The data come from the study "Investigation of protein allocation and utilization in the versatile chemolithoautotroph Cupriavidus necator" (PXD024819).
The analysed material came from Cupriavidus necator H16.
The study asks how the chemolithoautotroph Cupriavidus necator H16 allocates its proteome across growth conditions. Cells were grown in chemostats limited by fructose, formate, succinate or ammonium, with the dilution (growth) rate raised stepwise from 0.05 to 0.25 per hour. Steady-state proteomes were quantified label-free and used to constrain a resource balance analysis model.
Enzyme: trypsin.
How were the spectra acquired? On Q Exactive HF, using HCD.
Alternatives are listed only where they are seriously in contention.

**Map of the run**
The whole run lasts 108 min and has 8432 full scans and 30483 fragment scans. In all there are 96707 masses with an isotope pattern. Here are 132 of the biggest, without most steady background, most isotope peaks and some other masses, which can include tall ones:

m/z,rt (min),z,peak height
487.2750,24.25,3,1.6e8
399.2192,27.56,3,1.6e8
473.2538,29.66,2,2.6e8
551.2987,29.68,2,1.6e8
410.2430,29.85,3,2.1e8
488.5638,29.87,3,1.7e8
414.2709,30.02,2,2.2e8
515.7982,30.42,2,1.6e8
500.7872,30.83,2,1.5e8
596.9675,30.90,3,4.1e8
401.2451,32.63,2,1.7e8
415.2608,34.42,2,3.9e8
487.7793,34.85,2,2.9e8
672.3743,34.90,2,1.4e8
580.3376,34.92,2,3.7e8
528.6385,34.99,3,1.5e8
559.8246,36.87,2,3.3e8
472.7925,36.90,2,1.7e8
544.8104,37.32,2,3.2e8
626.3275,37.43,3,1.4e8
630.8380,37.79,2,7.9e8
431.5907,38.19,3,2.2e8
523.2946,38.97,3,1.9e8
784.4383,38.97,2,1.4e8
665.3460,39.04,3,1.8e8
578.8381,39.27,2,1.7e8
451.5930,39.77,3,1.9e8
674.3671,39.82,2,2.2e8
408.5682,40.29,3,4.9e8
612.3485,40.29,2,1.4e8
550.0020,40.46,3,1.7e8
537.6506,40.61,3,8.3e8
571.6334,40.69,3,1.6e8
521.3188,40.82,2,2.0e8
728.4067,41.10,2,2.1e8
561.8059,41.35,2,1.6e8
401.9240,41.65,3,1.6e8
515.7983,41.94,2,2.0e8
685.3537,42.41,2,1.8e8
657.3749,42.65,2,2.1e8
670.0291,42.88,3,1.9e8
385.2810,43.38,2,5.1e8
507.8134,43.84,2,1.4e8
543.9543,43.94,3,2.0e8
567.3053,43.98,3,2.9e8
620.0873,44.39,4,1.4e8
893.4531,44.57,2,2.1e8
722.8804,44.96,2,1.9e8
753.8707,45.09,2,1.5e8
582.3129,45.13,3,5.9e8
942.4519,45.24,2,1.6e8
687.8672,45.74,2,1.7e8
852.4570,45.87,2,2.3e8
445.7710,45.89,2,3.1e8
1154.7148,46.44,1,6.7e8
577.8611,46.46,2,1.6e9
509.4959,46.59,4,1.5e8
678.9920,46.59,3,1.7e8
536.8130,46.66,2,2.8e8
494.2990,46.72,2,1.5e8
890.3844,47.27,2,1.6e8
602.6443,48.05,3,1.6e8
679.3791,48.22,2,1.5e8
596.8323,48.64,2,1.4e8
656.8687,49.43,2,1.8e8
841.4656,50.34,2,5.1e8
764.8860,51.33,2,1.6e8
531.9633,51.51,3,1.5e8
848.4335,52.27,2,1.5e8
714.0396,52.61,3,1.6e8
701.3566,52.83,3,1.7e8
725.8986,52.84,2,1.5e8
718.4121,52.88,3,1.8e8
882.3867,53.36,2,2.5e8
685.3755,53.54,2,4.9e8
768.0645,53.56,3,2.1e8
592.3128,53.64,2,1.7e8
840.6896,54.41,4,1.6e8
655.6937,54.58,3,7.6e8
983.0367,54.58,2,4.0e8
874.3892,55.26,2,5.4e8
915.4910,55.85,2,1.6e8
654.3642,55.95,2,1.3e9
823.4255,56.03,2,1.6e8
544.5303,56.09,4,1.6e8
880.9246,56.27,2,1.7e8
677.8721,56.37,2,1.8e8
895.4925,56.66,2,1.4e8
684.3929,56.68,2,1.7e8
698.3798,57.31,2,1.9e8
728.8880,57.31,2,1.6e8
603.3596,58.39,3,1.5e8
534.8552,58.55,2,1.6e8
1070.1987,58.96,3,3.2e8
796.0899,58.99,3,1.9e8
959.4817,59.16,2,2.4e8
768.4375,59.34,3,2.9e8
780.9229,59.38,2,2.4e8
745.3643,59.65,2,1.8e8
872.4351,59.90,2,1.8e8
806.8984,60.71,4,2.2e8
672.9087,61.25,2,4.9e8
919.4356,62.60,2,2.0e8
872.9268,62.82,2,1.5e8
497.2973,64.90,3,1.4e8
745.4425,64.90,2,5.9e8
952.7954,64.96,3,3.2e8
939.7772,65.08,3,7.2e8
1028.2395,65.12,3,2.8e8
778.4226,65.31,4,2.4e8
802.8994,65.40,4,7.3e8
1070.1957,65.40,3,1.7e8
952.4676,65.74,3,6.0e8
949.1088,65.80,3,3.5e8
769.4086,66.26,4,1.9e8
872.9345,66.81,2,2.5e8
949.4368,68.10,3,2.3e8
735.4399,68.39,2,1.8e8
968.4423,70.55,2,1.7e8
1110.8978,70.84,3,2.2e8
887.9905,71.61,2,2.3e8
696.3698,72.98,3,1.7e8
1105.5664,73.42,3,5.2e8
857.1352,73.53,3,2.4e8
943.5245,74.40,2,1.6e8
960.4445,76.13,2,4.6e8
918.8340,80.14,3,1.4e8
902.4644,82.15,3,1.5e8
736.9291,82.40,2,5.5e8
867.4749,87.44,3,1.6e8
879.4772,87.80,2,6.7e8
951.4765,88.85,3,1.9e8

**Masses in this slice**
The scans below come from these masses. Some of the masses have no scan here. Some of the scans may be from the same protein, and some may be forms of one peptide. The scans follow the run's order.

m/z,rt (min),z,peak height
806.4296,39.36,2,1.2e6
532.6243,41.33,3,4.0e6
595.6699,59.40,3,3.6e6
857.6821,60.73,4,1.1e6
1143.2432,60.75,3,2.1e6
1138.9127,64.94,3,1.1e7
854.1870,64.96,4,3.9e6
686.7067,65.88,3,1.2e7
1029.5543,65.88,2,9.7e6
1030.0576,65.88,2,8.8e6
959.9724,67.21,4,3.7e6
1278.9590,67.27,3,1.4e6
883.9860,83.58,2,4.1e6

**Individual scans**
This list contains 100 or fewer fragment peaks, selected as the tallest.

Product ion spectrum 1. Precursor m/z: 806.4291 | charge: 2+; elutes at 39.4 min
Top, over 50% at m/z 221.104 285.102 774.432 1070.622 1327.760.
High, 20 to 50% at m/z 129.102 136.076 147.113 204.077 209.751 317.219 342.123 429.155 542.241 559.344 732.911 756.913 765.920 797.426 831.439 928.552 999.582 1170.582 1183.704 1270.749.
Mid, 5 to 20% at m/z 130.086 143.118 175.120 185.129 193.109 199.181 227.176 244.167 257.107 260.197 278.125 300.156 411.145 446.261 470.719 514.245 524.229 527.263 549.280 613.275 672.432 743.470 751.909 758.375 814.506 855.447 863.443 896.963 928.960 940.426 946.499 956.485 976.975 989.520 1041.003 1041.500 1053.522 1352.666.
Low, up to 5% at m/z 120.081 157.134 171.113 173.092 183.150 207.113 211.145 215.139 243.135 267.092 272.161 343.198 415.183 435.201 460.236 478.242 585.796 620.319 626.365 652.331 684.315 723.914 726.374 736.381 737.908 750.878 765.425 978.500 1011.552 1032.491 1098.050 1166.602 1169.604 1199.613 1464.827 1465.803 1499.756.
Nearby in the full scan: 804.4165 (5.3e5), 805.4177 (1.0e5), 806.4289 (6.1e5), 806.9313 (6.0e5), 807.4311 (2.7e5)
Possible sequences:
1. M[+15.9949]HGSLAANAALLEGIK (prob. 99%)
Assigned peaks:
ion	m/z
y1	147.11
y2	260.20
y3	317.22
y4	446.26
y5	559.34
y6	672.43
y7	743.47
y8	814.51
y9	928.55
y10	999.58
y11	1070.62
y12	1183.70
y13	1270.75
y14	1327.76
y15	1464.83
y15²⁺	732.91
b2	285.10
b3	342.12
b4	429.16
b5	542.24
b6	613.28
b7	684.32
b9²⁺	435.20
b10	940.43
b10²⁺	470.72
b11	1053.52
b11²⁺	527.26
b12	1166.60
b14	1352.67
y1-H2O	129.10
y1-NH3	130.09
y15-H2O²⁺	723.91
b2-CH4SO	221.10
b2-H2O	267.09
b3-CH4SO	278.13
b4-H2O	411.15
b5-CH4SO	478.24
b5-H2O	524.23
b6-CH4SO	549.28
b7-CH4SO	620.32
b11-CH4SO	989.52
a2	257.11
a5	514.25
parent-CH4SO²⁺	774.43
parent-H2O²⁺	797.43
internal GI-CO	143.12
internal LA-CO	157.13
internal GI	171.11
internal LA	185.13
internal LL-CO	199.18
internal LE-CO	215.14
internal LL	227.18
internal LE	243.14
internal SLA	272.16
internal LEG	300.16
internal SLAA	343.20

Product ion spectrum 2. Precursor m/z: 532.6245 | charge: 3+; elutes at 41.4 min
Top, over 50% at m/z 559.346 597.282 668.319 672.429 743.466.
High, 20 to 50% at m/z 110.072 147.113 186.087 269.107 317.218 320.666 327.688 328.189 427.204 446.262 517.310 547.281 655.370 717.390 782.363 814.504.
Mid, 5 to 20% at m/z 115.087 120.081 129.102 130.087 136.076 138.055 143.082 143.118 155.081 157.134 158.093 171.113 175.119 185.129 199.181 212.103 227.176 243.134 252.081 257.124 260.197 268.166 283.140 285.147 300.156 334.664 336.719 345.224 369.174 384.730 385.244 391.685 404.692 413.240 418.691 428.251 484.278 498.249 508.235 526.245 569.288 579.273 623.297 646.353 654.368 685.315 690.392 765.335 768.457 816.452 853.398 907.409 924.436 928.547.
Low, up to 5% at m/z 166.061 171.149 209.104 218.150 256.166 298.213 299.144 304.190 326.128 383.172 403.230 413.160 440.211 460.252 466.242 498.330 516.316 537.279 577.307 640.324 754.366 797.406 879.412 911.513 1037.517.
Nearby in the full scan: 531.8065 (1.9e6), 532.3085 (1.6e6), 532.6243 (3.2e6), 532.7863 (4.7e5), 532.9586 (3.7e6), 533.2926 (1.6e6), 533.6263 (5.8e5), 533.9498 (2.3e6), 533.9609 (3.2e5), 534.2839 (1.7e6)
Against scan 1, the neutral mass is about 15.99 Da lighter. Shared peaks include that scan's y2, y3, y4, y5, y6, y7, y8 and y9. Moved by the same mass: that scan's b2 to 269.11, b3 to 326.13, b4 to 413.16, b5 to 526.25, b6 to 597.28.
Possible sequences:
1. MHGSLAANAALLEGIK (prob. 99%)
Assigned peaks:
ion	m/z
y1	147.11
y2	260.20
y3	317.22
y4	446.26
y5	559.35
y6	672.43
y6²⁺	336.72
y7	743.47
y8	814.50
y9	928.55
b2	269.11
b3	326.13
b4	413.16
b5	526.25
b6	597.28
b6²⁺	299.14
b7	668.32
b7²⁺	334.66
b8	782.36
b8²⁺	391.69
b9	853.40
b9²⁺	427.20
b10	924.44
b11	1037.52
b13²⁺	640.32
y1-H2O	129.10
y1-NH3	130.09
y4-H2O	428.25
y9-NH3	911.51
b5-H2O	508.24
b6-H2O	579.27
b8-NH3	765.34
b8-NH3²⁺	383.17
b9-NH3²⁺	418.69
b10-NH3	907.41
a5	498.25
a6	569.29
a8	754.37
internal AA-CO	115.09
internal AA	143.08
internal GI-CO	143.12
internal LA-CO	157.13
internal AN-CO	158.09
internal GI	171.11
internal LA	185.13
internal AN	186.09
internal LL-CO	199.18
internal LL	227.18
internal LE	243.13
internal LAA	256.17
internal AAN	257.12
internal ALL	298.21
internal LEG	300.16
internal LLEG	413.24
Imm-H	110.07

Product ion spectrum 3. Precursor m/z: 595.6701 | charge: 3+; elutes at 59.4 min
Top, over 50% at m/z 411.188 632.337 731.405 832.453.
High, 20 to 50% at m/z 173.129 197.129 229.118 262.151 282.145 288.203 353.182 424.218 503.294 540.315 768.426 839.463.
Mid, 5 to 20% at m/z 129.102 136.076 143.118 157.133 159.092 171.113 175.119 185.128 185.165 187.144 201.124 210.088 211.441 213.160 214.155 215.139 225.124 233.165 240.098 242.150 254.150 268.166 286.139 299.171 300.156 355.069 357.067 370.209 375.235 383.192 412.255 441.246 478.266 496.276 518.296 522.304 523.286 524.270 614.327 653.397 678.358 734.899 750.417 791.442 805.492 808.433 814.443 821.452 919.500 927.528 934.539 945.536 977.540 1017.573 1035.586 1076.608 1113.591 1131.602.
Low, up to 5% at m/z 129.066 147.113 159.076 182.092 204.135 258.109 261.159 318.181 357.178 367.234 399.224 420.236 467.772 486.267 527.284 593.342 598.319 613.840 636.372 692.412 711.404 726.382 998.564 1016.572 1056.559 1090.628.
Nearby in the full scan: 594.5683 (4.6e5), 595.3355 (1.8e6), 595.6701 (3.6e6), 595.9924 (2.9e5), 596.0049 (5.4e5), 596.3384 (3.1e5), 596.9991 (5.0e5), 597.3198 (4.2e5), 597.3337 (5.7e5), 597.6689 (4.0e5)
Possible sequences:
1. QLQAVLDALTVEQLSR via the M+1 peak (prob. 99%)
Assigned peaks:
ion	m/z
y1	175.12
y2	262.15
y3	375.24
y4	503.29
y5	632.34
y6	731.41
y7	832.45
y8	945.54
y9	1016.57
y10	1131.60
b2	242.15
b3	370.21
b4	441.25
b5	540.32
b6	653.40
b7	768.43
b8	839.46
y4-NH3	486.27
y5-H2O	614.33
y7-H2O	814.44
y8-H2O	927.53
y9-H2O	998.56
y10-H2O	1113.59
y11-H2O²⁺	613.84
b2-NH3	225.12
b3-NH3	353.18
b4-NH3	424.22
b5-H2O	522.30
b5-NH3	523.29
b6-NH3	636.37
b7-H2O	750.42
b8-H2O	821.45
b9-H2O	934.54
b10-H2O	1035.59
a2	214.16
internal AV-CO	143.12
internal AL-CO	157.13
internal AV	171.11
internal TV-CO	173.13
internal AL	185.13
internal VL-CO	185.17
internal LT-CO	187.14
internal LT-H2O	197.13
internal TV	201.12
internal VL	213.16
internal LT	215.14
internal LD	229.12
internal EQ-H2O	240.10
internal EQ	258.11
internal QAV	299.17
internal LDA	300.16
internal VEQ	357.18
internal AVLD	399.22
internal LQAV	412.26
y9 iso1	1017.57

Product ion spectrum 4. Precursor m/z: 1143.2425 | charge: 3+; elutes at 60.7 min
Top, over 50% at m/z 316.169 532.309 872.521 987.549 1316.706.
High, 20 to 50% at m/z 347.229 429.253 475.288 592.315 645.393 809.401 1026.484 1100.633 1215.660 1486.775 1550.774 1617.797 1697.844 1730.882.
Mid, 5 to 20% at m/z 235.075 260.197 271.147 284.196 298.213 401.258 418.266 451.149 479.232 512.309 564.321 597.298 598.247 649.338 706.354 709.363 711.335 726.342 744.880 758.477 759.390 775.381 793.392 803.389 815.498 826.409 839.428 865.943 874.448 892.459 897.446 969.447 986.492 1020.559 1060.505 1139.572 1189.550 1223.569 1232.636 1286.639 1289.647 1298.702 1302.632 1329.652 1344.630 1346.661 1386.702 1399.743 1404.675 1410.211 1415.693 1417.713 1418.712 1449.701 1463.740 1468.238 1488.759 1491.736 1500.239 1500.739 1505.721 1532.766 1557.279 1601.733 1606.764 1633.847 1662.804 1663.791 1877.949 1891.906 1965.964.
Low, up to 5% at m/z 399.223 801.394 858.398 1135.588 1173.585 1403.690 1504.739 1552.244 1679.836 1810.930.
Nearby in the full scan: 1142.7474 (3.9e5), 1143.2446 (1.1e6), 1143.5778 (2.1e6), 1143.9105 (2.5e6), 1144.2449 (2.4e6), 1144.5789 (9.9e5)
Possible sequences:
1. MAILYGGSVKPDNAAELFSM[+15.9949]TDIDGGLIGGASLK (prob. 99%)
Assigned peaks:
ion	m/z
y2	260.20
y3	347.23
y4	418.27
y5	475.29
y6	532.31
y7	645.39
y8	758.48
y9	815.50
y10	872.52
y11	987.55
y12	1100.63
y13	1215.66
y14	1316.71
y15	1463.74
y16	1550.77
y17	1697.84
y18	1810.93
y29²⁺	1418.71
y30²⁺	1500.24
b3	316.17
b4	429.25
b5	592.32
b6	649.34
b7	706.35
b8	793.39
b9	892.46
b10	1020.56
b12	1232.64
b14	1417.71
b14²⁺	709.36
b15	1488.76
b15²⁺	744.88
b16	1617.80
b16²⁺	809.40
b17	1730.88
b17²⁺	865.94
b18	1877.95
b30²⁺	1505.72
y14-H2O	1298.70
y15-CH4SO	1399.74
y16-CH4SO	1486.78
y16-H2O	1532.77
y17-CH4SO	1633.85
y17-H2O	1679.84
y18-NH3²⁺	897.45
y29-CH4SO²⁺	1386.70
y30-CH4SO²⁺	1468.24
y30-NH3²⁺	1491.74
b8-H2O	775.38
b9-H2O	874.45
b13-NH3	1329.65
a4	401.26
a5	564.32
internal SM[+15.9949]	235.08
internal GLI	284.20
internal AIL	298.21
internal SM[+15.9949]TD	451.15
internal PDNAAE	598.25
y30²⁺ iso1	1500.74

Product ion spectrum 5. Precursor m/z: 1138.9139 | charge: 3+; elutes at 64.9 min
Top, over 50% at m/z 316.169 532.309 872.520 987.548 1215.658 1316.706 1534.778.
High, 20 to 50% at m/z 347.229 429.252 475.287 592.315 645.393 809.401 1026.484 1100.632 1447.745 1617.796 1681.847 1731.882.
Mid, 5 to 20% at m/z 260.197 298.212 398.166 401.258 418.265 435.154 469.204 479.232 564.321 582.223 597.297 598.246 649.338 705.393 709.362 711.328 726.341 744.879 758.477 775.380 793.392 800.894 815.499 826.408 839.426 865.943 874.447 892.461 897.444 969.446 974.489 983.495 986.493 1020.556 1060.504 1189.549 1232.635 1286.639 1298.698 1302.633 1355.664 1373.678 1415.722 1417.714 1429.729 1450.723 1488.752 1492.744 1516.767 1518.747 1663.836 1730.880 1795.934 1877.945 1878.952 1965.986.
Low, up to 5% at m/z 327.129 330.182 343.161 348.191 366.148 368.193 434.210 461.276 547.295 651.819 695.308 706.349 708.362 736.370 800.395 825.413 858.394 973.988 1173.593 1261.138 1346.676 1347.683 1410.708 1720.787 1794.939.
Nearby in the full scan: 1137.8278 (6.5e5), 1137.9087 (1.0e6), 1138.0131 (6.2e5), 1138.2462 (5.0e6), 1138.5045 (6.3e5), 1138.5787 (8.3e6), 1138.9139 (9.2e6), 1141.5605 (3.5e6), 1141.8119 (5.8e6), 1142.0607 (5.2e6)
Possible sequences:
1. MAILYGGSVKPDNAAELFSMTDIDGGLIGGASLK via the M+3 peak (prob. 99%)
Assigned peaks:
ion	m/z
y2	260.20
y3	347.23
y4	418.27
y5	475.29
y6	532.31
y7	645.39
y8	758.48
y9	815.50
y10	872.52
y11	987.55
y12	1100.63
y13	1215.66
y14	1316.71
y15	1447.75
y16	1534.78
y17	1681.85
y18	1794.94
y29²⁺	1410.71
b3	316.17
b4	429.25
b5	592.32
b6	649.34
b8	793.39
b9	892.46
b10	1020.56
b12	1232.64
b13	1346.68
b14	1417.71
b14²⁺	709.36
b15	1488.75
b15²⁺	744.88
b16	1617.80
b16²⁺	809.40
b17	1730.88
b17²⁺	865.94
b18	1877.95
y14-H2O	1298.70
y15-H2O	1429.73
y16-H2O	1516.77
y17-H2O	1663.84
y28-NH3²⁺	1373.68
b8-H2O	775.38
b9-H2O	874.45
b15-NH3²⁺	736.37
b16-H2O²⁺	800.40
b16-NH3²⁺	800.89
b19-H2O²⁺	973.99
b19-NH3²⁺	974.49
a4	401.26
a5	564.32
internal AIL	298.21
internal PDN	327.13
internal LFS-H2O	330.18
internal IDGG	343.16
internal LFS	348.19
internal FSM	366.15
internal PDNA	398.17
internal SMTD	435.15
internal AILY	461.28
internal PDNAA	469.20
internal LFSM	479.23
internal PDNAAE	598.25
b13 iso1	1347.68
b17 iso1	1731.88
y18 iso1	1795.93
b18 iso1	1878.95

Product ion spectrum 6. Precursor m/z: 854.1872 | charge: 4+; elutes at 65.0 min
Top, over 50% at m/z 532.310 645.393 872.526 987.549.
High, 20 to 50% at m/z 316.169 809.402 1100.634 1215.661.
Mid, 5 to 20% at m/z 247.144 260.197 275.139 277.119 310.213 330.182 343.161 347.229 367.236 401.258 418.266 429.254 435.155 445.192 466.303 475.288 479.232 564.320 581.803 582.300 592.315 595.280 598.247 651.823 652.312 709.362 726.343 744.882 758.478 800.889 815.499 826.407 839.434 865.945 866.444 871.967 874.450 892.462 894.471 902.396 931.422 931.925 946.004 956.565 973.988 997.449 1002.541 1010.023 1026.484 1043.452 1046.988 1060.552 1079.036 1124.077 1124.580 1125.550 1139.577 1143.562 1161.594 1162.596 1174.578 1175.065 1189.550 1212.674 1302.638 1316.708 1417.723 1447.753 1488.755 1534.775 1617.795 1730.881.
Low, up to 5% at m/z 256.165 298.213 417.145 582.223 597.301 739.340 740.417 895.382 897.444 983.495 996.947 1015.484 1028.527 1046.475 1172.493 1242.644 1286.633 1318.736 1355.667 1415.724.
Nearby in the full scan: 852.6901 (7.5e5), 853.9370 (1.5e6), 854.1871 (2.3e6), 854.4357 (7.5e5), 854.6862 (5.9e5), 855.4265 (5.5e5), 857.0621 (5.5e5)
Possible sequences:
1. MAILYGGSVKPDNAAELFSMTDIDGGLIGGASLK via the M+2 peak (prob. 99%)
Assigned peaks:
ion	m/z
y2	260.20
y3	347.23
y4	418.27
y5	475.29
y6	532.31
y7	645.39
y8	758.48
y9	815.50
y10	872.53
y11	987.55
y12	1100.63
y13	1215.66
y14	1316.71
y15	1447.75
y16	1534.78
b3	316.17
b4	429.25
b5	592.32
b9	892.46
b14	1417.72
b14²⁺	709.36
b15	1488.76
b15²⁺	744.88
b16	1617.80
b16²⁺	809.40
b17	1730.88
b17²⁺	865.95
b9-H2O	874.45
b10-H2O	1002.54
b16-NH3²⁺	800.89
b19-H2O²⁺	973.99
a4	401.26
a5	564.32
internal AIL	298.21
internal IDGG	343.16
internal SMTD	435.16
internal TDID	445.19
internal LFSM	479.23
internal PDNAAE	598.25
b17²⁺ iso1	866.44

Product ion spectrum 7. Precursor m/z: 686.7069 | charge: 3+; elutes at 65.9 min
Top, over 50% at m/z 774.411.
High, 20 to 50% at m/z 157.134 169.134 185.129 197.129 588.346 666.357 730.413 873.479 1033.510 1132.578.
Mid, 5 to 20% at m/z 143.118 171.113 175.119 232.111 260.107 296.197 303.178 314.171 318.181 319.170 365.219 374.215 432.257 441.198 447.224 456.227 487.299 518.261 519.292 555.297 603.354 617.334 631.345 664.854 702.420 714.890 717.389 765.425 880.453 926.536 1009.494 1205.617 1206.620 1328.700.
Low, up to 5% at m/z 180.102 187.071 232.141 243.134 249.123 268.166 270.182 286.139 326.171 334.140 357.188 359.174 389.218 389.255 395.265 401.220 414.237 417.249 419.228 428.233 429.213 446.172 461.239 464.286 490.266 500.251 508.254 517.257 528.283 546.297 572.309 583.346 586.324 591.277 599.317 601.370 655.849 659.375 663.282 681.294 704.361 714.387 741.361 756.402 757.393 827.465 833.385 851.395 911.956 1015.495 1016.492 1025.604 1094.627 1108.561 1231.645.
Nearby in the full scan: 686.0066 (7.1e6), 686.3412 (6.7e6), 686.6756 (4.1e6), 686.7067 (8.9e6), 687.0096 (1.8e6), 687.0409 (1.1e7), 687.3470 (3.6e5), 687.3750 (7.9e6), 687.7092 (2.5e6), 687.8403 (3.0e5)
Possible sequences:
1. ALEFGIVPVVC[+57.0215]VGETLAQR (prob. 99%)
Assigned peaks:
ion	m/z
y1	175.12
y2	303.18
y3	374.22
y4	487.30
y5	588.35
y6	717.39
y7	774.41
y8	873.48
y9	1033.51
y9²⁺	517.26
y10	1132.58
y11	1231.65
y12	1328.70
y12²⁺	664.85
y13²⁺	714.39
b2	185.13
b3	314.17
b4	461.24
b5	518.26
b6	631.35
b7	730.41
b8	827.47
b9	926.54
b10	1025.60
y3-NH3	357.19
y7-H2O	756.40
y9-H2O	1015.50
y9-NH3	1016.49
y9-H2O²⁺	508.25
y12-H2O²⁺	655.85
b5-H2O	500.25
a2	157.13
a5	490.27
a6	603.35
a7	702.42
internal GI-CO	143.12
internal VP-CO	169.13
internal GI	171.11
internal GE	187.07
internal VP	197.13
internal VC[+57.0215]-CO	232.11
internal LE	243.13
internal VC[+57.0215]	260.11
internal GIV	270.18
internal VGE	286.14
internal VPV	296.20
internal FGI	318.18
internal EFG	334.14
internal VVC[+57.0215]	359.17
internal VPVV	395.27
internal TLAQ	414.24
internal FGIV	417.25
internal C[+57.0215]VGE	446.17
internal LEFG	447.22
internal PVVC[+57.0215]	456.23
internal PVVC[+57.0215]V	555.30
y13²⁺ iso1	714.89

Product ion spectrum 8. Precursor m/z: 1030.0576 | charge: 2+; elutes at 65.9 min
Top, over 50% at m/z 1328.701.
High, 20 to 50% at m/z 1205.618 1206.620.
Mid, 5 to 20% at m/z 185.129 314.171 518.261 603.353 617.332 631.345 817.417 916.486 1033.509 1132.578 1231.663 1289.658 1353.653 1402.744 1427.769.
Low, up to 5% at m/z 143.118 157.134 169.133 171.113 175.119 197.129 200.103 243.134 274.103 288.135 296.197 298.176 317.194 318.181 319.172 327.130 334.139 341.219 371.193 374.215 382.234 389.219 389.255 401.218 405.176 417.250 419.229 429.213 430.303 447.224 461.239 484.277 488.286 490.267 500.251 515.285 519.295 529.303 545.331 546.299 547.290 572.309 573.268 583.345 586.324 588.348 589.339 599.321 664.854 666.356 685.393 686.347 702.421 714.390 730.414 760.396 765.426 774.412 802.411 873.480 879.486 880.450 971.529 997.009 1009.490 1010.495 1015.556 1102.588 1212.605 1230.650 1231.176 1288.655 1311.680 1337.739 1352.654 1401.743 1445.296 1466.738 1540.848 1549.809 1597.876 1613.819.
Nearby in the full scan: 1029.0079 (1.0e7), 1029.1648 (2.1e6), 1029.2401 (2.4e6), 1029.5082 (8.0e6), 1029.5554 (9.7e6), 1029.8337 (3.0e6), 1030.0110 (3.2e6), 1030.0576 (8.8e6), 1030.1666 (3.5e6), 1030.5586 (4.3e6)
Possible sequences:
1. ALEFGIVPVVC[+57.0215]VGETLAQR via the M+1 peak (prob. 99%)
Assigned peaks:
ion	m/z
y1	175.12
y3	374.22
y5	588.35
y7	774.41
y8	873.48
y9	1033.51
y10	1132.58
y12	1328.70
y12²⁺	664.85
y13	1427.77
y13²⁺	714.39
y14	1540.85
y15	1597.88
b2	185.13
b3	314.17
b4	461.24
b5	518.26
b6	631.35
b7	730.41
y12-NH3	1311.68
b5-H2O	500.25
a2	157.13
a5	490.27
a6	603.35
a7	702.42
internal GI-CO	143.12
internal VP-CO	169.13
internal GI	171.11
internal VP	197.13
internal AQ	200.10
internal LE	243.13
internal VPV	296.20
internal FGI	318.18
internal EFG	334.14
internal FGIV	417.25
internal LEFG	447.22

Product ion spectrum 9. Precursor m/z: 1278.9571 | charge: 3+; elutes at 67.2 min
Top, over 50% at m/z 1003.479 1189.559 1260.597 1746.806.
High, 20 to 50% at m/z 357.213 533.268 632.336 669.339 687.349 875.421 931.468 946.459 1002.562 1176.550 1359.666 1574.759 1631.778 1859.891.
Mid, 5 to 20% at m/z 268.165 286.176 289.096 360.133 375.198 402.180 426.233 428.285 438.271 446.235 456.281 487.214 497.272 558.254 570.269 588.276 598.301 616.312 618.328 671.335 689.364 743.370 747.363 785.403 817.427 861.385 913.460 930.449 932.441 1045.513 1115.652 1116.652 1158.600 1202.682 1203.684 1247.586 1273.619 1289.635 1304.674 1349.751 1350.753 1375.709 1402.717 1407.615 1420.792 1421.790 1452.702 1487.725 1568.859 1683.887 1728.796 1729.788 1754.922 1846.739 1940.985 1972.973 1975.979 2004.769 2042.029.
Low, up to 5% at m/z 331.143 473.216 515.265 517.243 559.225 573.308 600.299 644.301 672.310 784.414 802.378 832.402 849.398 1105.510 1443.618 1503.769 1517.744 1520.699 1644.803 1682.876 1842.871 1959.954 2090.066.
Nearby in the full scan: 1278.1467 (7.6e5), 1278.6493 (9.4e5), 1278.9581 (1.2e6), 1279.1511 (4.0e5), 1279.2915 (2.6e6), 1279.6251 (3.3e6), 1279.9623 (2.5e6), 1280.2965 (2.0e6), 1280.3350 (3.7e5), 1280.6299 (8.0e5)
Possible sequences:
1. ATLAVC[+57.0215]APFPYLAQC[+57.0215]QALLN[+0.9840]GSQVAWGAQDVSAEAR (prob. 90%)
Assigned peaks:
ion	m/z
y3	375.20
y4	446.24
y5	533.27
y6	632.34
y7	747.36
y8	875.42
y9	946.46
y10	1003.48
y11	1189.56
y12	1260.60
y13	1359.67
y14	1487.73
y15	1574.76
y16	1631.78
y17	1746.81
y18	1859.89
y18²⁺	930.45
y19	1972.97
y27²⁺	1452.70
b3	286.18
b4	357.21
b5	456.28
b6	616.31
b7	687.35
b9	931.47
b12	1304.67
b13	1375.71
b14	1503.77
b18	1975.98
y13-H2O²⁺	671.34
y17-H2O	1728.80
y17-NH3	1729.79
y18-NH3	1842.87
b3-H2O	268.17
b5-H2O	438.27
b6-H2O	598.30
b7-H2O	669.34
b9-H2O	913.46
a5	428.29
internal QC[+57.0215]	289.10
internal AVC[+57.0215]	331.14
internal AQC[+57.0215]	360.13
internal AVC[+57.0215]A	402.18
internal LAQC[+57.0215]	473.22
internal PFPYL	618.33
internal PFPYLA	689.36

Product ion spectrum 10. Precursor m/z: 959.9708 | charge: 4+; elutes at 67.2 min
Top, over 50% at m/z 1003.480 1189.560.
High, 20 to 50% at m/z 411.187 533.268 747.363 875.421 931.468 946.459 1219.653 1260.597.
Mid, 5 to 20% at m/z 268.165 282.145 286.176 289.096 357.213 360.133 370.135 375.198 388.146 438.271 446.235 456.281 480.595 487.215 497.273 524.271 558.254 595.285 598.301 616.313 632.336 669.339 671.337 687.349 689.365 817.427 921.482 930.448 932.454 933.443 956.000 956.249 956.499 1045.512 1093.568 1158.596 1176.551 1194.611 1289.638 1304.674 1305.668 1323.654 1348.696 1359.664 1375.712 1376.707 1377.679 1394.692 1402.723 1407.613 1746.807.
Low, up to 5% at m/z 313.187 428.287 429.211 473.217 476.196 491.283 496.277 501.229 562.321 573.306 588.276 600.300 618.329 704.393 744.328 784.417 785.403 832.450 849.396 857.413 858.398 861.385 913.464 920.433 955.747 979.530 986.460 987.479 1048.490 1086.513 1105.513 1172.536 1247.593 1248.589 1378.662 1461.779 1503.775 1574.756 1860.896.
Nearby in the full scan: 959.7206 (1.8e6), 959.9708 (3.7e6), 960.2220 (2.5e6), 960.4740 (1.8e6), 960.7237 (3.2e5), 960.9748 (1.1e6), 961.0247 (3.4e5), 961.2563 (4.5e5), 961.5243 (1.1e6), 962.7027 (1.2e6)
Possible sequences:
1. ATLAVC[+57.0215]APFPYLAQC[+57.0215]QALLN[+0.9840]GSQVAWGAQDVSAEAR via the M+2 peak (prob. 90%)
Assigned peaks:
ion	m/z
y3	375.20
y4	446.24
y5	533.27
y6	632.34
y7	747.36
y8	875.42
y9	946.46
y10	1003.48
y11	1189.56
y11²⁺	595.29
y12	1260.60
y13	1359.66
y15	1574.76
y17	1746.81
y18²⁺	930.45
b3	286.18
b4	357.21
b5	456.28
b6	616.31
b7	687.35
b9	931.47
b12	1304.67
b13	1375.71
b14	1503.78
y4-NH3	429.21
y8-H2O	857.41
y8-NH3	858.40
y10-NH3	986.46
y11-NH3	1172.54
y13-H2O²⁺	671.34
b3-H2O	268.17
b5-H2O	438.27
b6-H2O	598.30
b7-H2O	669.34
b9-H2O	913.46
a5	428.29
internal QC[+57.0215]	289.10
internal LAQ	313.19
internal AQC[+57.0215]	360.13
internal N[+0.9840]GSQ	388.15
internal LAQC[+57.0215]	473.22
internal C[+57.0215]APF	476.20
internal PYLAQ	573.31
internal PFPYL	618.33
internal PFPYLA	689.37
b12 iso1	1305.67
b13 iso1	1376.71

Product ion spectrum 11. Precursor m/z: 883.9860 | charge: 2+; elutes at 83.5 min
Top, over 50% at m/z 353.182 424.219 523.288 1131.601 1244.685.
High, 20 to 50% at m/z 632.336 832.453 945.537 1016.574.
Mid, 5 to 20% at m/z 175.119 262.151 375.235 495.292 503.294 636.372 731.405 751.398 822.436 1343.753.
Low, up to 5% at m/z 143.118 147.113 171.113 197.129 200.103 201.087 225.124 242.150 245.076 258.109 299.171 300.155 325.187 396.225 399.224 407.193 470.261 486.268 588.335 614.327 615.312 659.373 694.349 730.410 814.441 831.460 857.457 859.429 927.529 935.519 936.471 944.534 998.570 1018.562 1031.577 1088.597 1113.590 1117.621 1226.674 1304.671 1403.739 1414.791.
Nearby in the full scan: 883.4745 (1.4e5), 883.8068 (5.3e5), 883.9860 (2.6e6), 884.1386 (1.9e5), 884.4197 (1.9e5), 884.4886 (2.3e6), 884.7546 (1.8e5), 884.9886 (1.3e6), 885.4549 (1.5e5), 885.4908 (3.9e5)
Possible sequences:
1. [-17.0265]-QLQAVLDALTVEQLSR (prob. 99%)
Assigned peaks:
ion	m/z
y1	175.12
y2	262.15
y3	375.24
y4	503.29
y5	632.34
y6	731.41
y7	832.45
y8	945.54
y9	1016.57
y10	1131.60
y11	1244.69
y12	1343.75
y13	1414.79
b2	225.12
b3	353.18
b4	424.22
b5	523.29
b6	636.37
b7	751.40
b8	822.44
b9	935.52
y4-NH3	486.27
y5-H2O	614.33
y5-NH3	615.31
y7-H2O	814.44
y8-H2O	927.53
y9-H2O	998.57
y10-H2O	1113.59
y11-H2O	1226.67
b4-NH3	407.19
b10-H2O	1018.56
b11-H2O	1117.62
a2	197.13
a3	325.19
a4	396.23
a5	495.29
internal AV-CO	143.12
internal AV	171.11
internal QA	200.10
internal LQ	242.15
internal EQ	258.11
internal QAV	299.17
internal LDA	300.16
internal AVLD	399.22
internal VEQL	470.26

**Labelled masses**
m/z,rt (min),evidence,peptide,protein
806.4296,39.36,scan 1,M[+15.9949]HGSLAANAALLEGIK,tpiA
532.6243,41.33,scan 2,MHGSLAANAALLEGIK,tpiA
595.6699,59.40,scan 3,QLQAVLDALTVEQLSR via the M+1 peak,tpiA
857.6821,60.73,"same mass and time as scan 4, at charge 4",MAILYGGSVKPDNAAELFSM[+15.9949]TDIDGGLIGGASLK,tpiA
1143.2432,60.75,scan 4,MAILYGGSVKPDNAAELFSM[+15.9949]TDIDGGLIGGASLK,tpiA
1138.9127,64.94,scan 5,MAILYGGSVKPDNAAELFSMTDIDGGLIGGASLK via the M+3 peak,tpiA
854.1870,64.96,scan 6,MAILYGGSVKPDNAAELFSMTDIDGGLIGGASLK via the M+2 peak,tpiA
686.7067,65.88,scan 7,ALEFGIVPVVC[+57.0215]VGETLAQR,tpiA
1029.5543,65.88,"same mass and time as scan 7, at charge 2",ALEFGIVPVVC[+57.0215]VGETLAQR,tpiA
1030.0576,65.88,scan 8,ALEFGIVPVVC[+57.0215]VGETLAQR via the M+1 peak,tpiA
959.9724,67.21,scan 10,ATLAVC[+57.0215]APFPYLAQC[+57.0215]QALLN[+0.9840]GSQVAWGAQDVSAEAR via the M+2 peak,tpiA
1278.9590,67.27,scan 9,ATLAVC[+57.0215]APFPYLAQC[+57.0215]QALLN[+0.9840]GSQVAWGAQDVSAEAR,tpiA
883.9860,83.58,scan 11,[-17.0265]-QLQAVLDALTVEQLSR,tpiA

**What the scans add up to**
- Scans 1, 2, 3, 4, 5, 6, 7, 8, 9, 10 and 11: 5 peptides of Triosephosphate isomerase (tpiA, Q0KCT2). These scans cover residues 12-27, 33-68, 113-131, 143-158 and 202-235 of its 245 residues.